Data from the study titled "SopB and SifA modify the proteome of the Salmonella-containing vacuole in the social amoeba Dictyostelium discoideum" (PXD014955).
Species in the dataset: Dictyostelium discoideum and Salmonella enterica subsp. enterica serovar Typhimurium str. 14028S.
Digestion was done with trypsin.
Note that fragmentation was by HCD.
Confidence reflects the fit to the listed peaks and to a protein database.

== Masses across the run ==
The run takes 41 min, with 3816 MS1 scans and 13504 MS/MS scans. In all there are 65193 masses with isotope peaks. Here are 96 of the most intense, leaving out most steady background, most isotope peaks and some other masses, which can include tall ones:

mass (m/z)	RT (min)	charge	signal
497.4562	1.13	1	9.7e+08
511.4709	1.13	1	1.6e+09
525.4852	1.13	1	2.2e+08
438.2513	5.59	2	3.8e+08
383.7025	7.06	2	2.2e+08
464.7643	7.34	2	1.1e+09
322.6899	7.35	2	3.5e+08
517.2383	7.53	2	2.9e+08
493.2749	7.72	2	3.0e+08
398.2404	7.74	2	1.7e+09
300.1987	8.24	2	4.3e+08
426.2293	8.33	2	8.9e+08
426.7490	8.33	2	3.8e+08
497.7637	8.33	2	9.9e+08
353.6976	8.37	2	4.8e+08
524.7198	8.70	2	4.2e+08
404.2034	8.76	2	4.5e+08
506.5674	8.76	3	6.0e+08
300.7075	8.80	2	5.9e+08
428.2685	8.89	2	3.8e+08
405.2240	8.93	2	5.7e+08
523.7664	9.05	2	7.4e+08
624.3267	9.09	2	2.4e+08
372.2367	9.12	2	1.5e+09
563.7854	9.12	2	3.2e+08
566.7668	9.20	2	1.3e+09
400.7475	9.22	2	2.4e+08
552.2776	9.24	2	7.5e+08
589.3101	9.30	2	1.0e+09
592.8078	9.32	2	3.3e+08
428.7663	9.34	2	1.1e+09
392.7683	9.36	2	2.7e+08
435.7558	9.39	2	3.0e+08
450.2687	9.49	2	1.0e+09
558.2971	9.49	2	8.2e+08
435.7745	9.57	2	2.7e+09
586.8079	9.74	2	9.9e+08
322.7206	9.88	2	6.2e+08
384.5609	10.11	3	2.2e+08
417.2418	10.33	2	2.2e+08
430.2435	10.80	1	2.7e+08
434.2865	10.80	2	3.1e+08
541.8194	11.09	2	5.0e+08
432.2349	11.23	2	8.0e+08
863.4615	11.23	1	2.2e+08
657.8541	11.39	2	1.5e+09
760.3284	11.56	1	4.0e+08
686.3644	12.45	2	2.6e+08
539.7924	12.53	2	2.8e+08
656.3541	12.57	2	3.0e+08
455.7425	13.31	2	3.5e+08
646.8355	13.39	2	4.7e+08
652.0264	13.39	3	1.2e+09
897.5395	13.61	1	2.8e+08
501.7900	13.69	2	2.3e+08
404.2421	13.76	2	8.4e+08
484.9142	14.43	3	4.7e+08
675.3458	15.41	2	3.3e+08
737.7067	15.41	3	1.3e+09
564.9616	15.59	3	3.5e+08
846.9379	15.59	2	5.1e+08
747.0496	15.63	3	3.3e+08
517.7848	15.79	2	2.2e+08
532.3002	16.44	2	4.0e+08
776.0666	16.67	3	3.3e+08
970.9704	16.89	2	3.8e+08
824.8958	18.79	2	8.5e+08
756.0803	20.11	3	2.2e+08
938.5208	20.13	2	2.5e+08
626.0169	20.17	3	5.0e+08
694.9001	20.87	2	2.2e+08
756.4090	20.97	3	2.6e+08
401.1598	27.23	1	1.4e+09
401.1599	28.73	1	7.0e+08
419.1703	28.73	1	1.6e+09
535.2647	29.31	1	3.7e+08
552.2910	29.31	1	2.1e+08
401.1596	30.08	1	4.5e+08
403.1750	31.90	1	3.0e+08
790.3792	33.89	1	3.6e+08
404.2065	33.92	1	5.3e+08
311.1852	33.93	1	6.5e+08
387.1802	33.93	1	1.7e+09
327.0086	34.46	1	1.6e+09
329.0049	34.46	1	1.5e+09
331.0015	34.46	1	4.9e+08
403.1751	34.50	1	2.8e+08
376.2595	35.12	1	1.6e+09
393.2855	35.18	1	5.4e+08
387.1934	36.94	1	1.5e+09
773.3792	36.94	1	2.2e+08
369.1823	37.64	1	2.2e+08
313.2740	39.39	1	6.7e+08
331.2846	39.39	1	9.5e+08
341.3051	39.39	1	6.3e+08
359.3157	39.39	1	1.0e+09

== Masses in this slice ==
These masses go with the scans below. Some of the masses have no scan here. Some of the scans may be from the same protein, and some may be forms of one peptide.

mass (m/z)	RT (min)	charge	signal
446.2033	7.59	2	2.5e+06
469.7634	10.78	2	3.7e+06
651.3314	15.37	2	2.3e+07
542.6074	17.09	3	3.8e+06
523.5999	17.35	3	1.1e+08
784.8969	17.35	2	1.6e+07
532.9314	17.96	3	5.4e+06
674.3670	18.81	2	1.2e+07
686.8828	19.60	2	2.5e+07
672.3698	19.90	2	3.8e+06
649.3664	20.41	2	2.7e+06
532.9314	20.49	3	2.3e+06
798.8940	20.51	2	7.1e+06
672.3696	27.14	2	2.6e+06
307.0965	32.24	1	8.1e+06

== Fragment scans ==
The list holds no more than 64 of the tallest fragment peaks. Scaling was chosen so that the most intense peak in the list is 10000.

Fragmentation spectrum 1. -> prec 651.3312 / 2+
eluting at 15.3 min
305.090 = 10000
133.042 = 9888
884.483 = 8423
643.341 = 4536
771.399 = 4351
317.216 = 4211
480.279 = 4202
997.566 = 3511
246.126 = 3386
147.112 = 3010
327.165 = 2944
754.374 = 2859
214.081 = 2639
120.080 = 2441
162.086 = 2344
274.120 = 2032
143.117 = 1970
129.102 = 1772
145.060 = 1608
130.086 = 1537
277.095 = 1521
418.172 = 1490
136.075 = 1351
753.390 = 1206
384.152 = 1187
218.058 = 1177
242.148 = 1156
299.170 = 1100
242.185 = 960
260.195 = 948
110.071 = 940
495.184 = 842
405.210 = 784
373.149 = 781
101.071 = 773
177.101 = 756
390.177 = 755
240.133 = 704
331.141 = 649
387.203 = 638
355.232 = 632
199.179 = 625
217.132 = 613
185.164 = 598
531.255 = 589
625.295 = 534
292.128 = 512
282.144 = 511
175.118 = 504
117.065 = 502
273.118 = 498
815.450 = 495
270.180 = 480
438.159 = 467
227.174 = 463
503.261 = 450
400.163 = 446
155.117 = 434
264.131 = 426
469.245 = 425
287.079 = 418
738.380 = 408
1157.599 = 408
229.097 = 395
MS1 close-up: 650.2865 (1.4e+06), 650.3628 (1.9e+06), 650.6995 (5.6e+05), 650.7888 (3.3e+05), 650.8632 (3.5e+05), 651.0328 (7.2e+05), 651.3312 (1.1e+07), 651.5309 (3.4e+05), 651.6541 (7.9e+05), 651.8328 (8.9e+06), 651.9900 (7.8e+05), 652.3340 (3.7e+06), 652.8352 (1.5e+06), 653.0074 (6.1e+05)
Peaks accounted for:
| m/z | ion |
|---|---|
| 147.112 | y1+ |
| 260.195 | y2+ |
| 317.216 | y3+ |
| 480.279 | y4+ |
| 643.341 | y5+ |
| 771.399 | y6+ |
| 884.483 | y7+ |
| 997.566 | y8+ |
| 1157.599 | y9+ |
| 145.060 | b2+ |
| 305.090 | b3+ |
| 418.172 | b4+ |
| 531.255 | b5+ |
| 129.102 | y1-H2O+ |
| 130.086 | y1-NH3+ |
| 242.185 | y2-H2O+ |
| 754.374 | y6-NH3+ |
| 287.079 | b3-H2O+ |
| 400.163 | b4-H2O+ |
| 117.065 | a2+ |
| 277.095 | a3+ |
| 390.177 | a4+ |
| 503.261 | a5+ |
| 199.179 | internal-LL-CO |
| 218.058 | internal-GC(cam) |
| 227.174 | internal-LL |
| 242.148 | internal-LQ |
| 246.126 | internal-C(cam)L-CO |
| 264.131 | internal-QY-CO |
| 274.120 | internal-C(cam)L |
| 292.128 | internal-QY |
| 331.141 | internal-GC(cam)L |
| 355.232 | internal-LLQ |
| 384.152 | internal-YYG |
| 387.203 | internal-C(cam)LL |
| 405.210 | internal-LQY |
| 101.071 | Q immonium |
| 133.042 | C(cam) immonium |
| 136.075 | Y immonium |
Peptide: SGC(cam)LLQYYGLK (0.99)

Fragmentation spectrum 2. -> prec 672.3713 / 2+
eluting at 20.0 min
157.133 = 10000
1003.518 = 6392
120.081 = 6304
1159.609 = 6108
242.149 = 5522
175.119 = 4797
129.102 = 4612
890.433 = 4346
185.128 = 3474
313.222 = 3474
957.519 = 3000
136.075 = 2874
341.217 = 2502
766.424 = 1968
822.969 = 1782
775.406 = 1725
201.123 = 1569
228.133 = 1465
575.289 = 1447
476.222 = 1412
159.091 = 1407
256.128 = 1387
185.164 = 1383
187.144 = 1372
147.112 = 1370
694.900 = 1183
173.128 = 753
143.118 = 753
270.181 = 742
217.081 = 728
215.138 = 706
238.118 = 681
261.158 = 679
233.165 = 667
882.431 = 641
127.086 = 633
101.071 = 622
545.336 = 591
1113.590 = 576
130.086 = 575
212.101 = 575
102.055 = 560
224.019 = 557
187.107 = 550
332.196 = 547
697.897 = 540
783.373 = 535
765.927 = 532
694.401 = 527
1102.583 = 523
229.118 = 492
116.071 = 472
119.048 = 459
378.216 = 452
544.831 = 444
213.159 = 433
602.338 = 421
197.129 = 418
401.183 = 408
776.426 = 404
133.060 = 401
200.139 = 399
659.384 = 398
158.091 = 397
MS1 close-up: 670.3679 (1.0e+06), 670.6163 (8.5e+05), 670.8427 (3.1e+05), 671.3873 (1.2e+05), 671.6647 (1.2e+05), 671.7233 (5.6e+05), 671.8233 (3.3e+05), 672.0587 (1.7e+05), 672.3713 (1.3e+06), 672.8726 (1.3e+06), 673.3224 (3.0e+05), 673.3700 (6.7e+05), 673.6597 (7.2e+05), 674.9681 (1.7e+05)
Peaks accounted for:
| m/z | ion |
|---|---|
| 175.119 | y1+ |
| 476.222 | y3+ |
| 575.289 | y4+ |
| 775.406 | y6+ |
| 890.433 | y7+ |
| 1003.518 | y8+ |
| 1102.583 | y9+ |
| 1159.609 | y10+ |
| 185.128 | b2+ |
| 242.149 | b3+ |
| 341.217 | b4+ |
| 158.091 | y1-NH3+ |
| 157.133 | a2+ |
| 313.222 | a4+ |
| 173.128 | internal-SL-CO |
| 185.164 | internal-VL-CO |
| 201.123 | internal-SL |
| 213.159 | internal-VL |
| 229.118 | internal-LS(fo) |
| 270.181 | internal-IGV |
| 401.183 | internal-VWD |
| 159.091 | W immonium |
Peptide: AIGVLS(fo)SLVWDR (0.90)

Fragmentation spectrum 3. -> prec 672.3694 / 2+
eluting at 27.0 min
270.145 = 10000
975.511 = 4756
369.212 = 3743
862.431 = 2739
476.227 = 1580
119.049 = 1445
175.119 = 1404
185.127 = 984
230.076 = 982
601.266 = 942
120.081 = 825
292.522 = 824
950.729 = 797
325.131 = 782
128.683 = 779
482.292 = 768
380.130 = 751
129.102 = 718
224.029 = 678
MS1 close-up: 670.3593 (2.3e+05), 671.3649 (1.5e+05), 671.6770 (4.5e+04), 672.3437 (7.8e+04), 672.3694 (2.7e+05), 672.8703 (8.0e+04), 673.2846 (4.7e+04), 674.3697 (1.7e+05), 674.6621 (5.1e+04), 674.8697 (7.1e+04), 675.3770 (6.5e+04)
Peaks accounted for:
| m/z | ion |
|---|---|
| 175.119 | y1+ |
| 476.227 | y3+ |
| 862.431 | y7+ |
| 975.511 | y8+ |
| 270.145 | b3+ |
| 369.212 | b4+ |
| 482.292 | b5+ |
| 185.127 | a2+ |
Peptide: (fo)-AIGVLSSLVWDR (0.40)

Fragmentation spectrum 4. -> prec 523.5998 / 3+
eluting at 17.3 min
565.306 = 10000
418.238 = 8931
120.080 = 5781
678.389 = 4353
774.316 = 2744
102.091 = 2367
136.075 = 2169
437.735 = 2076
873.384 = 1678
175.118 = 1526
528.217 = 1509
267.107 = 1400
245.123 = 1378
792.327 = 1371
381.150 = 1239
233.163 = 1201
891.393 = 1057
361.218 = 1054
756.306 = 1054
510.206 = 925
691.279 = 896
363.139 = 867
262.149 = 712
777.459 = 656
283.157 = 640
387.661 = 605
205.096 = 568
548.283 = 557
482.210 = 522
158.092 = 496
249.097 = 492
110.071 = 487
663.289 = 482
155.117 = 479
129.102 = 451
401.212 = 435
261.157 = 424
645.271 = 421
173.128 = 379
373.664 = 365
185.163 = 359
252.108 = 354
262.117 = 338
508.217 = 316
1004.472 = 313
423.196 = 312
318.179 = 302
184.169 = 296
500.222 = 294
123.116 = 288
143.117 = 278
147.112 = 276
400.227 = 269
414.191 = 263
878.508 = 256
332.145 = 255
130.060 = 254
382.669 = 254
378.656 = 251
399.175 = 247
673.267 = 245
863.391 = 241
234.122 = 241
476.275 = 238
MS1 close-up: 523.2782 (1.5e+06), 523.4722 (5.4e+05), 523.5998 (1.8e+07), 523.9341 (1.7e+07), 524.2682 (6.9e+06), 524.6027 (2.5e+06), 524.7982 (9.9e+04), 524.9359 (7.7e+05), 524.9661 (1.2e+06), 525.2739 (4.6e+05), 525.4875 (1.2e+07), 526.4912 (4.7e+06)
Peaks accounted for:
| m/z | ion |
|---|---|
| 175.118 | y1+ |
| 262.149 | y2+ |
| 361.218 | y3+ |
| 418.238 | y4+ |
| 565.306 | y5+ |
| 283.157 | y5++ |
| 678.389 | y6+ |
| 777.459 | y7+ |
| 878.508 | y8+ |
| 267.107 | b2+ |
| 381.150 | b3+ |
| 528.217 | b4+ |
| 691.279 | b5+ |
| 792.327 | b6+ |
| 891.393 | b7+ |
| 1004.472 | b8+ |
| 158.092 | y1-NH3+ |
| 245.123 | y2-NH3+ |
| 400.227 | y4-H2O+ |
| 401.212 | y4-NH3+ |
| 548.283 | y5-NH3+ |
| 249.097 | b2-H2O+ |
| 363.139 | b3-H2O+ |
| 510.206 | b4-H2O+ |
| 673.267 | b5-H2O+ |
| 774.316 | b6-H2O+ |
| 387.661 | b6-H2O++ |
| 873.384 | b7-H2O+ |
| 500.222 | a4+ |
| 663.289 | a5+ |
| 205.096 | internal-FG |
| 233.163 | internal-LF-CO |
| 234.122 | internal-NF-CO |
| 252.108 | internal-HN |
| 261.157 | internal-LF |
| 262.117 | internal-NF |
| 318.179 | internal-LFG |
| 399.175 | internal-HNF |
| 110.071 | H immonium |
| 120.080 | F immonium |
| 136.075 | Y immonium |
Peptide: EHNFYTVLFGVSR (0.99)

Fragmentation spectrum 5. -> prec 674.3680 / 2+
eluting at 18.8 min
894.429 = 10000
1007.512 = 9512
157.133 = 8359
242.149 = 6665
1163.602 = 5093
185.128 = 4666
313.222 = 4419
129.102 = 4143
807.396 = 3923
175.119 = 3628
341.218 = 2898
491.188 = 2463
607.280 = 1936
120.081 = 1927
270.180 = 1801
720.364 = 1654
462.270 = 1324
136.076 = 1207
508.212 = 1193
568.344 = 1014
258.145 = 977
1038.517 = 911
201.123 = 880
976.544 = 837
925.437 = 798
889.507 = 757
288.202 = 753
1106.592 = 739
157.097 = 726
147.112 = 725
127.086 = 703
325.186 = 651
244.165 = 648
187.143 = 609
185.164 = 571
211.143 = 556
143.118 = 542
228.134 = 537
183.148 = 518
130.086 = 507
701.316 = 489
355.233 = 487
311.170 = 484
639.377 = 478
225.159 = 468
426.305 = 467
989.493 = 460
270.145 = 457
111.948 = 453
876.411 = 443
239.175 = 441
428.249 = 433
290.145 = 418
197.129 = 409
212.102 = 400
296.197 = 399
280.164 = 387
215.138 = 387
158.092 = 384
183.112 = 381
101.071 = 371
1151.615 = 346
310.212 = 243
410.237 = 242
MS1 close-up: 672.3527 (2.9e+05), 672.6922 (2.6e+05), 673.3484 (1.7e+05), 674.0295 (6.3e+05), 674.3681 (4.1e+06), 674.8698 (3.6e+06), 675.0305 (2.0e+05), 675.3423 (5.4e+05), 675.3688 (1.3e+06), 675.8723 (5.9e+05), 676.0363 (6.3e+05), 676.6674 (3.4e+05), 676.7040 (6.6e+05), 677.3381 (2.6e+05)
Compared with scan 2, the neutral mass is about 3.99 Da heavier. Shared peaks include scan 2's b2+, b3+, b4+ and y1+. Moved by the same mass: scan 2's y7+ to 894.429, y8+ to 1007.512, y10+ to 1163.602.
Peaks accounted for:
| m/z | ion |
|---|---|
| 175.119 | y1+ |
| 290.145 | y2+ |
| 508.212 | y3+ |
| 607.280 | y4+ |
| 720.364 | y5+ |
| 807.396 | y6+ |
| 894.429 | y7+ |
| 1007.512 | y8+ |
| 1163.602 | y10+ |
| 185.128 | b2+ |
| 242.149 | b3+ |
| 341.218 | b4+ |
| 158.092 | y1-NH3+ |
| 491.188 | y3-NH3+ |
| 876.411 | y7-H2O+ |
| 989.493 | y8-H2O+ |
| 157.133 | a2+ |
| 313.222 | a4+ |
| 129.102 | internal-GV-CO |
| 157.097 | internal-GV |
| 183.112 | internal-LS-H2O |
| 201.123 | internal-LS |
| 270.180 | internal-IGV |
Peptide: AIGVLSSLVW(diox)DR (0.90)

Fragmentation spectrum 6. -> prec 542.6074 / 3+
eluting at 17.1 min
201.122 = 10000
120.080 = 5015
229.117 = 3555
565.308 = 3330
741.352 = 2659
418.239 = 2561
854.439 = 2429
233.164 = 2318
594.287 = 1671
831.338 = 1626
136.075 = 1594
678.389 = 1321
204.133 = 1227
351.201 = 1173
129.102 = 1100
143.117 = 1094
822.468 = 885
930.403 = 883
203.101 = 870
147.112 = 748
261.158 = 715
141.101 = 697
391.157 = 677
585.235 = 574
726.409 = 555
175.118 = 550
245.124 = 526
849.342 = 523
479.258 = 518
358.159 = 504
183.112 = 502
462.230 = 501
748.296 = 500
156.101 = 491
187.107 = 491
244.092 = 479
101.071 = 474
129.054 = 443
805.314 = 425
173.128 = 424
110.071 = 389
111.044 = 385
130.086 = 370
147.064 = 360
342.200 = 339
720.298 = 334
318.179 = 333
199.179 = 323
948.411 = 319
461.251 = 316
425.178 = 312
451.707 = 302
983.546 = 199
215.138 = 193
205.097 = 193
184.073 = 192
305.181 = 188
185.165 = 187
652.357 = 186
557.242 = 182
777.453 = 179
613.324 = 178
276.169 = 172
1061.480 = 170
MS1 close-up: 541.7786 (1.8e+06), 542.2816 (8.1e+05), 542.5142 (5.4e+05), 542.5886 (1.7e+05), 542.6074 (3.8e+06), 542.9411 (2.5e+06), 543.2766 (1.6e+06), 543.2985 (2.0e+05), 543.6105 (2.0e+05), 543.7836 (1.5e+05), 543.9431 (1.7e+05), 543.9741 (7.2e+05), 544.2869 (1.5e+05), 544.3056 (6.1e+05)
Peaks accounted for:
| m/z | ion |
|---|---|
| 175.118 | y1+ |
| 418.239 | y4+ |
| 565.308 | y5+ |
| 678.389 | y6+ |
| 777.453 | y7+ |
| 585.235 | b4+ |
| 748.296 | b5+ |
| 849.342 | b6+ |
| 425.178 | b6++ |
| 948.411 | b7+ |
| 1061.480 | b8+ |
| 245.124 | y2-NH3+ |
| 831.338 | b6-H2O+ |
| 930.403 | b7-H2O+ |
| 557.242 | a4+ |
| 318.179 | internal-LFG |
| 110.071 | H immonium |
| 120.080 | F immonium |
| 136.075 | Y immonium |
Peptide: EH(cam)NFYTVLFGVSR (0.30) / (cam)-EHNFYTVLFGVSR (0.25) / E(cam)HNFYTVLFGVSR (0.20)
The doubt is over which residue is modified.

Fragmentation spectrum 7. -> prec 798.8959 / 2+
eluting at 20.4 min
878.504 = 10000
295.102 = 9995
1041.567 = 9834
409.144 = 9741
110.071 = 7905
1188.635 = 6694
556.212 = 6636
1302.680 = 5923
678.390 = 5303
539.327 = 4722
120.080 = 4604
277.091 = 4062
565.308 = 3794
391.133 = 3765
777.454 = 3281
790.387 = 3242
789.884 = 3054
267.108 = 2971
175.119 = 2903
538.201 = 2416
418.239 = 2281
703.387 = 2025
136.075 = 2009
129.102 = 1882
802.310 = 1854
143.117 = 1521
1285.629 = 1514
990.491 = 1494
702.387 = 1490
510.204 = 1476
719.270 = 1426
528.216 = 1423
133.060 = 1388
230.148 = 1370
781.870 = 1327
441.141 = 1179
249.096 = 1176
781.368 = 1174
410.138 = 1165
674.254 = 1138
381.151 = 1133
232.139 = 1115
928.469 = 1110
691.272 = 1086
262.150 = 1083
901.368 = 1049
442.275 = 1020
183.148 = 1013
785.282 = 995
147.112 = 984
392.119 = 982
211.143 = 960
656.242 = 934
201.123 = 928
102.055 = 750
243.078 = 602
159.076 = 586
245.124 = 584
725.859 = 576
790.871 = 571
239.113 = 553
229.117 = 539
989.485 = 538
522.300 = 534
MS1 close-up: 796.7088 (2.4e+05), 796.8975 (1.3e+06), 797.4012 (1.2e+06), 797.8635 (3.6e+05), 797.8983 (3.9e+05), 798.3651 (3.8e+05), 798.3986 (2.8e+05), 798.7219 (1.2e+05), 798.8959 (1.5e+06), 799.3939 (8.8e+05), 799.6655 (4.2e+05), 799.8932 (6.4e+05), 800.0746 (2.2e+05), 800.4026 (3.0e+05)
Relative to scan 4, the neutral mass is about 28.00 Da heavier. The peaks in common include that scan's y1+, y2+, y4+, y5+, y6+, y7+ and y8+. Moved by the same mass: that scan's b2+ to 295.102, b3+ to 409.144, b4+ to 556.212, b5+ to 719.270.
Peaks accounted for:
| m/z | ion |
|---|---|
| 175.119 | y1+ |
| 262.150 | y2+ |
| 418.239 | y4+ |
| 565.308 | y5+ |
| 678.390 | y6+ |
| 777.454 | y7+ |
| 878.504 | y8+ |
| 1041.567 | y9+ |
| 1188.635 | y10+ |
| 1302.680 | y11+ |
| 295.102 | b2+ |
| 409.144 | b3+ |
| 556.212 | b4+ |
| 719.270 | b5+ |
| 245.124 | y2-NH3+ |
| 277.091 | b2-H2O+ |
| 391.133 | b3-H2O+ |
| 392.119 | b3-NH3+ |
| 538.201 | b4-H2O+ |
| 802.310 | b6-H2O+ |
| 267.108 | a2+ |
| 381.151 | a3+ |
| 528.216 | a4+ |
| 789.884 | precursor-H2O++ |
| 201.123 | internal-TV |
| 102.055 | E immonium |
| 110.071 | H immonium |
| 120.080 | F immonium |
| 136.075 | Y immonium |
| 790.387 | precursor-H2O++ isotope |
Peptide: (fo)-EHNFYTVLFGVSR (0.90)

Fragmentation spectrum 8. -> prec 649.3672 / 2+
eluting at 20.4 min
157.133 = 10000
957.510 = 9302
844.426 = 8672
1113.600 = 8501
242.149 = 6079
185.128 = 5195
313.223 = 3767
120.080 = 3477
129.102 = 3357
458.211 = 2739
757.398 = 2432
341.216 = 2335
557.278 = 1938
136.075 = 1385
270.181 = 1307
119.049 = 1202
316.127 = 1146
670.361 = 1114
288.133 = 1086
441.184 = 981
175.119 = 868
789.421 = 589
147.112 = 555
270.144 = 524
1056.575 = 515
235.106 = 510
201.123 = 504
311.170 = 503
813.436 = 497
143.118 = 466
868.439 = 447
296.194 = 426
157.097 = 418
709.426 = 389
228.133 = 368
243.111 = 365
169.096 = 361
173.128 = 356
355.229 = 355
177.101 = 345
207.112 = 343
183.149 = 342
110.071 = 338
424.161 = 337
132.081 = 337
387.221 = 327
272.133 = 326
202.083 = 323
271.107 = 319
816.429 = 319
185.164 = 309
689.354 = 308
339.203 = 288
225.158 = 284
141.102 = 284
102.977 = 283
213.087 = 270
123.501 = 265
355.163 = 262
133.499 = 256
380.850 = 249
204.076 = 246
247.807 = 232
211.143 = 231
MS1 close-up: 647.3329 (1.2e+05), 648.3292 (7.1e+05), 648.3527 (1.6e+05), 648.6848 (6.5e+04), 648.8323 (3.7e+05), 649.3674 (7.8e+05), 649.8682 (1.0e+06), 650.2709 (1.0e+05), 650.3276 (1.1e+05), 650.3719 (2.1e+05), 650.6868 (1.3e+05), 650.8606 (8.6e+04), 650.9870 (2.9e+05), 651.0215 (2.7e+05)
Against scan 2, the neutral mass is about 46.01 Da lighter. The peaks in common include scan 2's b2+, b3+, b4+ and y1+. Shifted by that mass: scan 2's y7+ to 844.426, y8+ to 957.510, y9+ to 1056.575, y10+ to 1113.600.
Peaks accounted for:
| m/z | ion |
|---|---|
| 175.119 | y1+ |
| 272.133 | y2+ |
| 458.211 | y3+ |
| 557.278 | y4+ |
| 670.361 | y5+ |
| 757.398 | y6+ |
| 844.426 | y7+ |
| 957.510 | y8+ |
| 1056.575 | y9+ |
| 1113.600 | y10+ |
| 185.128 | b2+ |
| 242.149 | b3+ |
| 341.216 | b4+ |
| 441.184 | y3-NH3+ |
| 157.133 | a2+ |
| 313.223 | a4+ |
| 129.102 | internal-GV-CO |
| 157.097 | internal-GV |
| 173.128 | internal-LS-CO |
| 201.123 | internal-LS |
| 270.181 | internal-IGV |
| 387.221 | internal-VLSS |
Peptide: AIGVLSSLVWD(-h2o)R (0.90)

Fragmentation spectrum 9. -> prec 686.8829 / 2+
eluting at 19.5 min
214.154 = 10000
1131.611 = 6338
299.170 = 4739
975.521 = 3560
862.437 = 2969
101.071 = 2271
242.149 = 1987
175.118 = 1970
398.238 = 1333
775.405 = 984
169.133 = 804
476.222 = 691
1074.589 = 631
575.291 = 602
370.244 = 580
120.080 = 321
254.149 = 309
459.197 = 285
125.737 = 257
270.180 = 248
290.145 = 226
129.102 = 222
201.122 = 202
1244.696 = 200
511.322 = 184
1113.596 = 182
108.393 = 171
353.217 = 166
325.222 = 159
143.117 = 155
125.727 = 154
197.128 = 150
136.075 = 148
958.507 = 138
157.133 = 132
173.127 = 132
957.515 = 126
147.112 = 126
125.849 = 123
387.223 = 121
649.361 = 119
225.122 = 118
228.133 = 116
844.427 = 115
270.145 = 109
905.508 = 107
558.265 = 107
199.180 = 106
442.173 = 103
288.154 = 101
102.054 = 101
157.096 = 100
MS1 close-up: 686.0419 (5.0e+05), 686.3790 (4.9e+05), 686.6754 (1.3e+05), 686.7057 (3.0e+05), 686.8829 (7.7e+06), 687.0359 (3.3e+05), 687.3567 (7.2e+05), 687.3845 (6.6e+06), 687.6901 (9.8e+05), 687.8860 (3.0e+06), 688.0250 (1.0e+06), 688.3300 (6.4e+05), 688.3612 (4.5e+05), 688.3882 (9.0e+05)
Against scan 2, this peptide measures about 29.02 Da heavier. Shared peaks include scan 2's y1+, y3+, y4+ and y6+. Shifted by that mass: that scan's y9+ to 1131.611 (y10+ here).
Peaks accounted for:
| m/z | ion |
|---|---|
| 175.118 | y1+ |
| 290.145 | y2+ |
| 476.222 | y3+ |
| 575.291 | y4+ |
| 775.405 | y6+ |
| 862.437 | y7+ |
| 975.521 | y8+ |
| 1074.589 | y9+ |
| 1131.611 | y10+ |
| 1244.696 | y11+ |
| 242.149 | b2+ |
| 299.170 | b3+ |
| 398.238 | b4+ |
| 511.322 | b5+ |
| 459.197 | y3-NH3+ |
| 558.265 | y4-NH3+ |
| 844.427 | y7-H2O+ |
| 957.515 | y8-H2O+ |
| 1113.596 | y10-H2O+ |
| 101.071 | a1+ |
| 214.154 | a2+ |
| 370.244 | a4+ |
| 129.102 | internal-GV-CO |
| 157.096 | internal-GV |
| 173.127 | internal-LS-CO |
| 201.122 | internal-LS |
| 270.145 | internal-LSS-H2O |
| 270.180 | internal-IGV |
| 288.154 | internal-LSS |
| 387.223 | internal-VLSS |
Peptide: (cam)-AIGVLSSLVWDR (0.85)

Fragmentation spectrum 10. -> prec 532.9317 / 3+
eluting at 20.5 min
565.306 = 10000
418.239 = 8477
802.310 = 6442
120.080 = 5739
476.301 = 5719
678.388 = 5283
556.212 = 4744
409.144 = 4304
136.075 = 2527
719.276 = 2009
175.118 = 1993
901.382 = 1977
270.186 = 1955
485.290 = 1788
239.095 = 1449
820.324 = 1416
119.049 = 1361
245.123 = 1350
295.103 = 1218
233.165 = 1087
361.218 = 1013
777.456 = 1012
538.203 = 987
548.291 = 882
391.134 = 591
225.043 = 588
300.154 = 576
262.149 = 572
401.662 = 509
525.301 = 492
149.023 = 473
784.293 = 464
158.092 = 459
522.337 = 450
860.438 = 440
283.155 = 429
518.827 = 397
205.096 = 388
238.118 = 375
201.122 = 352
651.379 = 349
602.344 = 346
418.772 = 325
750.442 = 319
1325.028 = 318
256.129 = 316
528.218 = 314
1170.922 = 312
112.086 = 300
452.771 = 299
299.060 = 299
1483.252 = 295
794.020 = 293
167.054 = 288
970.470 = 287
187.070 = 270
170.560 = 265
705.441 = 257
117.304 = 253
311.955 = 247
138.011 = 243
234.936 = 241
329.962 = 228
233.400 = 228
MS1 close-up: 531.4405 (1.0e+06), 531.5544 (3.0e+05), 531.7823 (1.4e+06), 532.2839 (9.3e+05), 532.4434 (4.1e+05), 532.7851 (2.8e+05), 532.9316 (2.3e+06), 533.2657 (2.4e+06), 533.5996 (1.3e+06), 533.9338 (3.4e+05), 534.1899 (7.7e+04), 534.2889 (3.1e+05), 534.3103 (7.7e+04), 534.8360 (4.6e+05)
The same neutral mass as scan 7, at another charge and at about the same time. Shared peaks include scan 7's b4+, b5+, y1+, y2+, y4+, y5+, y6+ and y7+.
Peaks accounted for:
| m/z | ion |
|---|---|
| 175.118 | y1+ |
| 262.149 | y2+ |
| 361.218 | y3+ |
| 418.239 | y4+ |
| 565.306 | y5+ |
| 283.155 | y5++ |
| 678.388 | y6+ |
| 777.456 | y7+ |
| 295.103 | b2+ |
| 409.144 | b3+ |
| 556.212 | b4+ |
| 719.276 | b5+ |
| 820.324 | b6+ |
| 158.092 | y1-NH3+ |
| 245.123 | y2-NH3+ |
| 391.134 | b3-H2O+ |
| 538.203 | b4-H2O+ |
| 802.310 | b6-H2O+ |
| 401.662 | b6-H2O++ |
| 901.382 | b7-H2O+ |
| 528.218 | a4+ |
| 201.122 | internal-TV |
| 205.096 | internal-FG |
| 112.086 | R-NH3 immonium |
| 120.080 | F immonium |
| 136.075 | Y immonium |
Peptide: (fo)-EHNFYTVLFGVSR (0.85)

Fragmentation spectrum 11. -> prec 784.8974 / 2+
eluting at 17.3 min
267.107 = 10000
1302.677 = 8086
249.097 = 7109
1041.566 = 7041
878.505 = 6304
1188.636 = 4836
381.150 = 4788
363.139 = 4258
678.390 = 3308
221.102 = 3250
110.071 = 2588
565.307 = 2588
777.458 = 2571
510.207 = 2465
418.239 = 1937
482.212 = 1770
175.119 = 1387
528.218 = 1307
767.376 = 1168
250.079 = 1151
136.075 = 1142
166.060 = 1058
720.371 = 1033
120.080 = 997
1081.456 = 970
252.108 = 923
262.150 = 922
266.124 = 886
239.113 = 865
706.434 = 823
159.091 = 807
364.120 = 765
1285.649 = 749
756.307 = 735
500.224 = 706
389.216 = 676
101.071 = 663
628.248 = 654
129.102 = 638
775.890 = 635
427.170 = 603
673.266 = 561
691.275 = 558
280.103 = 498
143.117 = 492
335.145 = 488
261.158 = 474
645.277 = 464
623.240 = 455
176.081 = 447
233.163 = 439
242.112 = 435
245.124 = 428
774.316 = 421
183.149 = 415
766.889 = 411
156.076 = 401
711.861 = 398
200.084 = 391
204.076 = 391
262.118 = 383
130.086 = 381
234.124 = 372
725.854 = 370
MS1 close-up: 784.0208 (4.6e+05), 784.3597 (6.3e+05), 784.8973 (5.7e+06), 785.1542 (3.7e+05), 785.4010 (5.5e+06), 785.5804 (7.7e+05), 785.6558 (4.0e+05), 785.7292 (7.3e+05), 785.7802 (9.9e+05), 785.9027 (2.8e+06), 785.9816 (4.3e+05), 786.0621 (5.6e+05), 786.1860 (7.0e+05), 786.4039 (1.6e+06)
Same neutral mass as scan 4, at another charge and at about the same time. The peaks in common include scan 4's b5+, y1+, y2+, y4+, y5+, y6+, y7+ and y8+.
Peaks accounted for:
| m/z | ion |
|---|---|
| 175.119 | y1+ |
| 262.150 | y2+ |
| 418.239 | y4+ |
| 565.307 | y5+ |
| 678.390 | y6+ |
| 777.458 | y7+ |
| 878.505 | y8+ |
| 1041.566 | y9+ |
| 1188.636 | y10+ |
| 1302.677 | y11+ |
| 720.371 | y12++ |
| 267.107 | b2+ |
| 381.150 | b3+ |
| 528.218 | b4+ |
| 691.275 | b5+ |
| 245.124 | y2-NH3+ |
| 1285.649 | y11-NH3+ |
| 711.861 | y12-NH3++ |
| 249.097 | b2-H2O+ |
| 363.139 | b3-H2O+ |
| 364.120 | b3-NH3+ |
| 510.207 | b4-H2O+ |
| 673.266 | b5-H2O+ |
| 774.316 | b6-H2O+ |
| 239.113 | a2+ |
| 500.224 | a4+ |
| 775.890 | precursor-H2O++ |
| 233.163 | internal-LF-CO |
| 234.124 | internal-NF-CO |
| 252.108 | internal-HN |
| 261.158 | internal-LF |
| 262.118 | internal-NF |
| 110.071 | H immonium |
| 120.080 | F immonium |
| 136.075 | Y immonium |
Peptide: EHNFYTVLFGVSR (0.99)

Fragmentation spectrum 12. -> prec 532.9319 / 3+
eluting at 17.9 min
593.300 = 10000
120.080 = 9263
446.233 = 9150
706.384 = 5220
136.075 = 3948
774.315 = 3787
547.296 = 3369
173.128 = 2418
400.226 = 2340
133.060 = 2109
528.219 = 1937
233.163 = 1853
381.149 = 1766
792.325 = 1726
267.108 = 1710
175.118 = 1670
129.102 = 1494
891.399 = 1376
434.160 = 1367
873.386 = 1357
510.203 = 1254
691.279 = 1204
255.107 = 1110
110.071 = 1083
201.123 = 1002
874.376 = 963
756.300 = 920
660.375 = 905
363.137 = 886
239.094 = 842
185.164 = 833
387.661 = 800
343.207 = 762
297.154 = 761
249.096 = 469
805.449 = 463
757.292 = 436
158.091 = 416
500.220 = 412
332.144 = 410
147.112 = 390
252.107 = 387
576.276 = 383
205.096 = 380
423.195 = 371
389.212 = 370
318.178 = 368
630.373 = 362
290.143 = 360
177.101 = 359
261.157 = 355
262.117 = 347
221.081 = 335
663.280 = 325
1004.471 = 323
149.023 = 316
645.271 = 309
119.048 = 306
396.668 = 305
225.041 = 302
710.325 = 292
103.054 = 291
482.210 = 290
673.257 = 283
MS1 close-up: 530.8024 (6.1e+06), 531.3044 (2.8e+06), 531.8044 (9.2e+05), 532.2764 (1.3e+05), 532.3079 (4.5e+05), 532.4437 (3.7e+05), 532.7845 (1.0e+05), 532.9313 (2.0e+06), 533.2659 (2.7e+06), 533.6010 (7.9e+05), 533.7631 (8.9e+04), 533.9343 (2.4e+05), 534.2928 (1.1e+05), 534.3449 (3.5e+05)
Compared with scan 11, this peptide measures about 27.99 Da heavier. The peaks in common include that scan's b2+, b3+, b4+, b5+ and y1+. Moved by the same mass: scan 11's y2+ to 290.143, y4+ to 446.233, y5+ to 593.300, y6+ to 706.384, y7+ to 805.449.
Peaks accounted for:
| m/z | ion |
|---|---|
| 175.118 | y1+ |
| 290.143 | y2+ |
| 389.212 | y3+ |
| 446.233 | y4+ |
| 593.300 | y5+ |
| 297.154 | y5++ |
| 706.384 | y6+ |
| 805.449 | y7+ |
| 267.108 | b2+ |
| 381.149 | b3+ |
| 528.219 | b4+ |
| 691.279 | b5+ |
| 792.325 | b6+ |
| 396.668 | b6++ |
| 891.399 | b7+ |
| 1004.471 | b8+ |
| 576.276 | b9++ |
| 158.091 | y1-NH3+ |
| 249.096 | b2-H2O+ |
| 363.137 | b3-H2O+ |
| 510.203 | b4-H2O+ |
| 774.315 | b6-H2O+ |
| 387.661 | b6-H2O++ |
| 873.386 | b7-H2O+ |
| 874.376 | b7-NH3+ |
| 500.220 | a4+ |
| 663.280 | a5+ |
| 173.128 | internal-TV-CO |
| 177.101 | internal-FG-CO |
| 201.123 | internal-TV |
| 205.096 | internal-FG |
| 233.163 | internal-LF-CO |
| 252.107 | internal-HN |
| 261.157 | internal-LF |
| 262.117 | internal-NF |
| 318.178 | internal-LFG |
| 110.071 | H immonium |
| 120.080 | F immonium |
| 136.075 | Y immonium |
Peptide: EHNFYTVLFGVS(fo)R (0.90)

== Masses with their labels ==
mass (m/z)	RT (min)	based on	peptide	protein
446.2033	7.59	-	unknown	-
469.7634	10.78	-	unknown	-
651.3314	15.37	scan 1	SGC(cam)LLQYYGLK	cs
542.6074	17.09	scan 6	EH(cam)NFYTVLFGVSR (only a guess)	cs, if the peptide is right
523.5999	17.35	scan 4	EHNFYTVLFGVSR	cs
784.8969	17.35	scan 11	EHNFYTVLFGVSR	cs
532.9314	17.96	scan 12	EHNFYTVLFGVS(fo)R	cs
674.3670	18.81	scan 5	AIGVLSSLVW(diox)DR	cs
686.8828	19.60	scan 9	(cam)-AIGVLSSLVWDR	cs
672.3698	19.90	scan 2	AIGVLS(fo)SLVWDR	cs
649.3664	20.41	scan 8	AIGVLSSLVWD(-h2o)R	cs
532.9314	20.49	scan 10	(fo)-EHNFYTVLFGVSR	cs
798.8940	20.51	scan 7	(fo)-EHNFYTVLFGVSR	cs
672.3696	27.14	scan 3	(fo)-AIGVLSSLVWDR (only a guess)	cs, if the peptide is right
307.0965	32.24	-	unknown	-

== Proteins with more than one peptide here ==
- Scans 1, 2, 4, 5, 7, 8, 9, 10, 11 and 12: 3 peptides of Citrate synthase, mitochondrial (cs, Q553V1). These scans cover residues 397-432 of its 460 residues. Scans 3 and 6 may belong here too.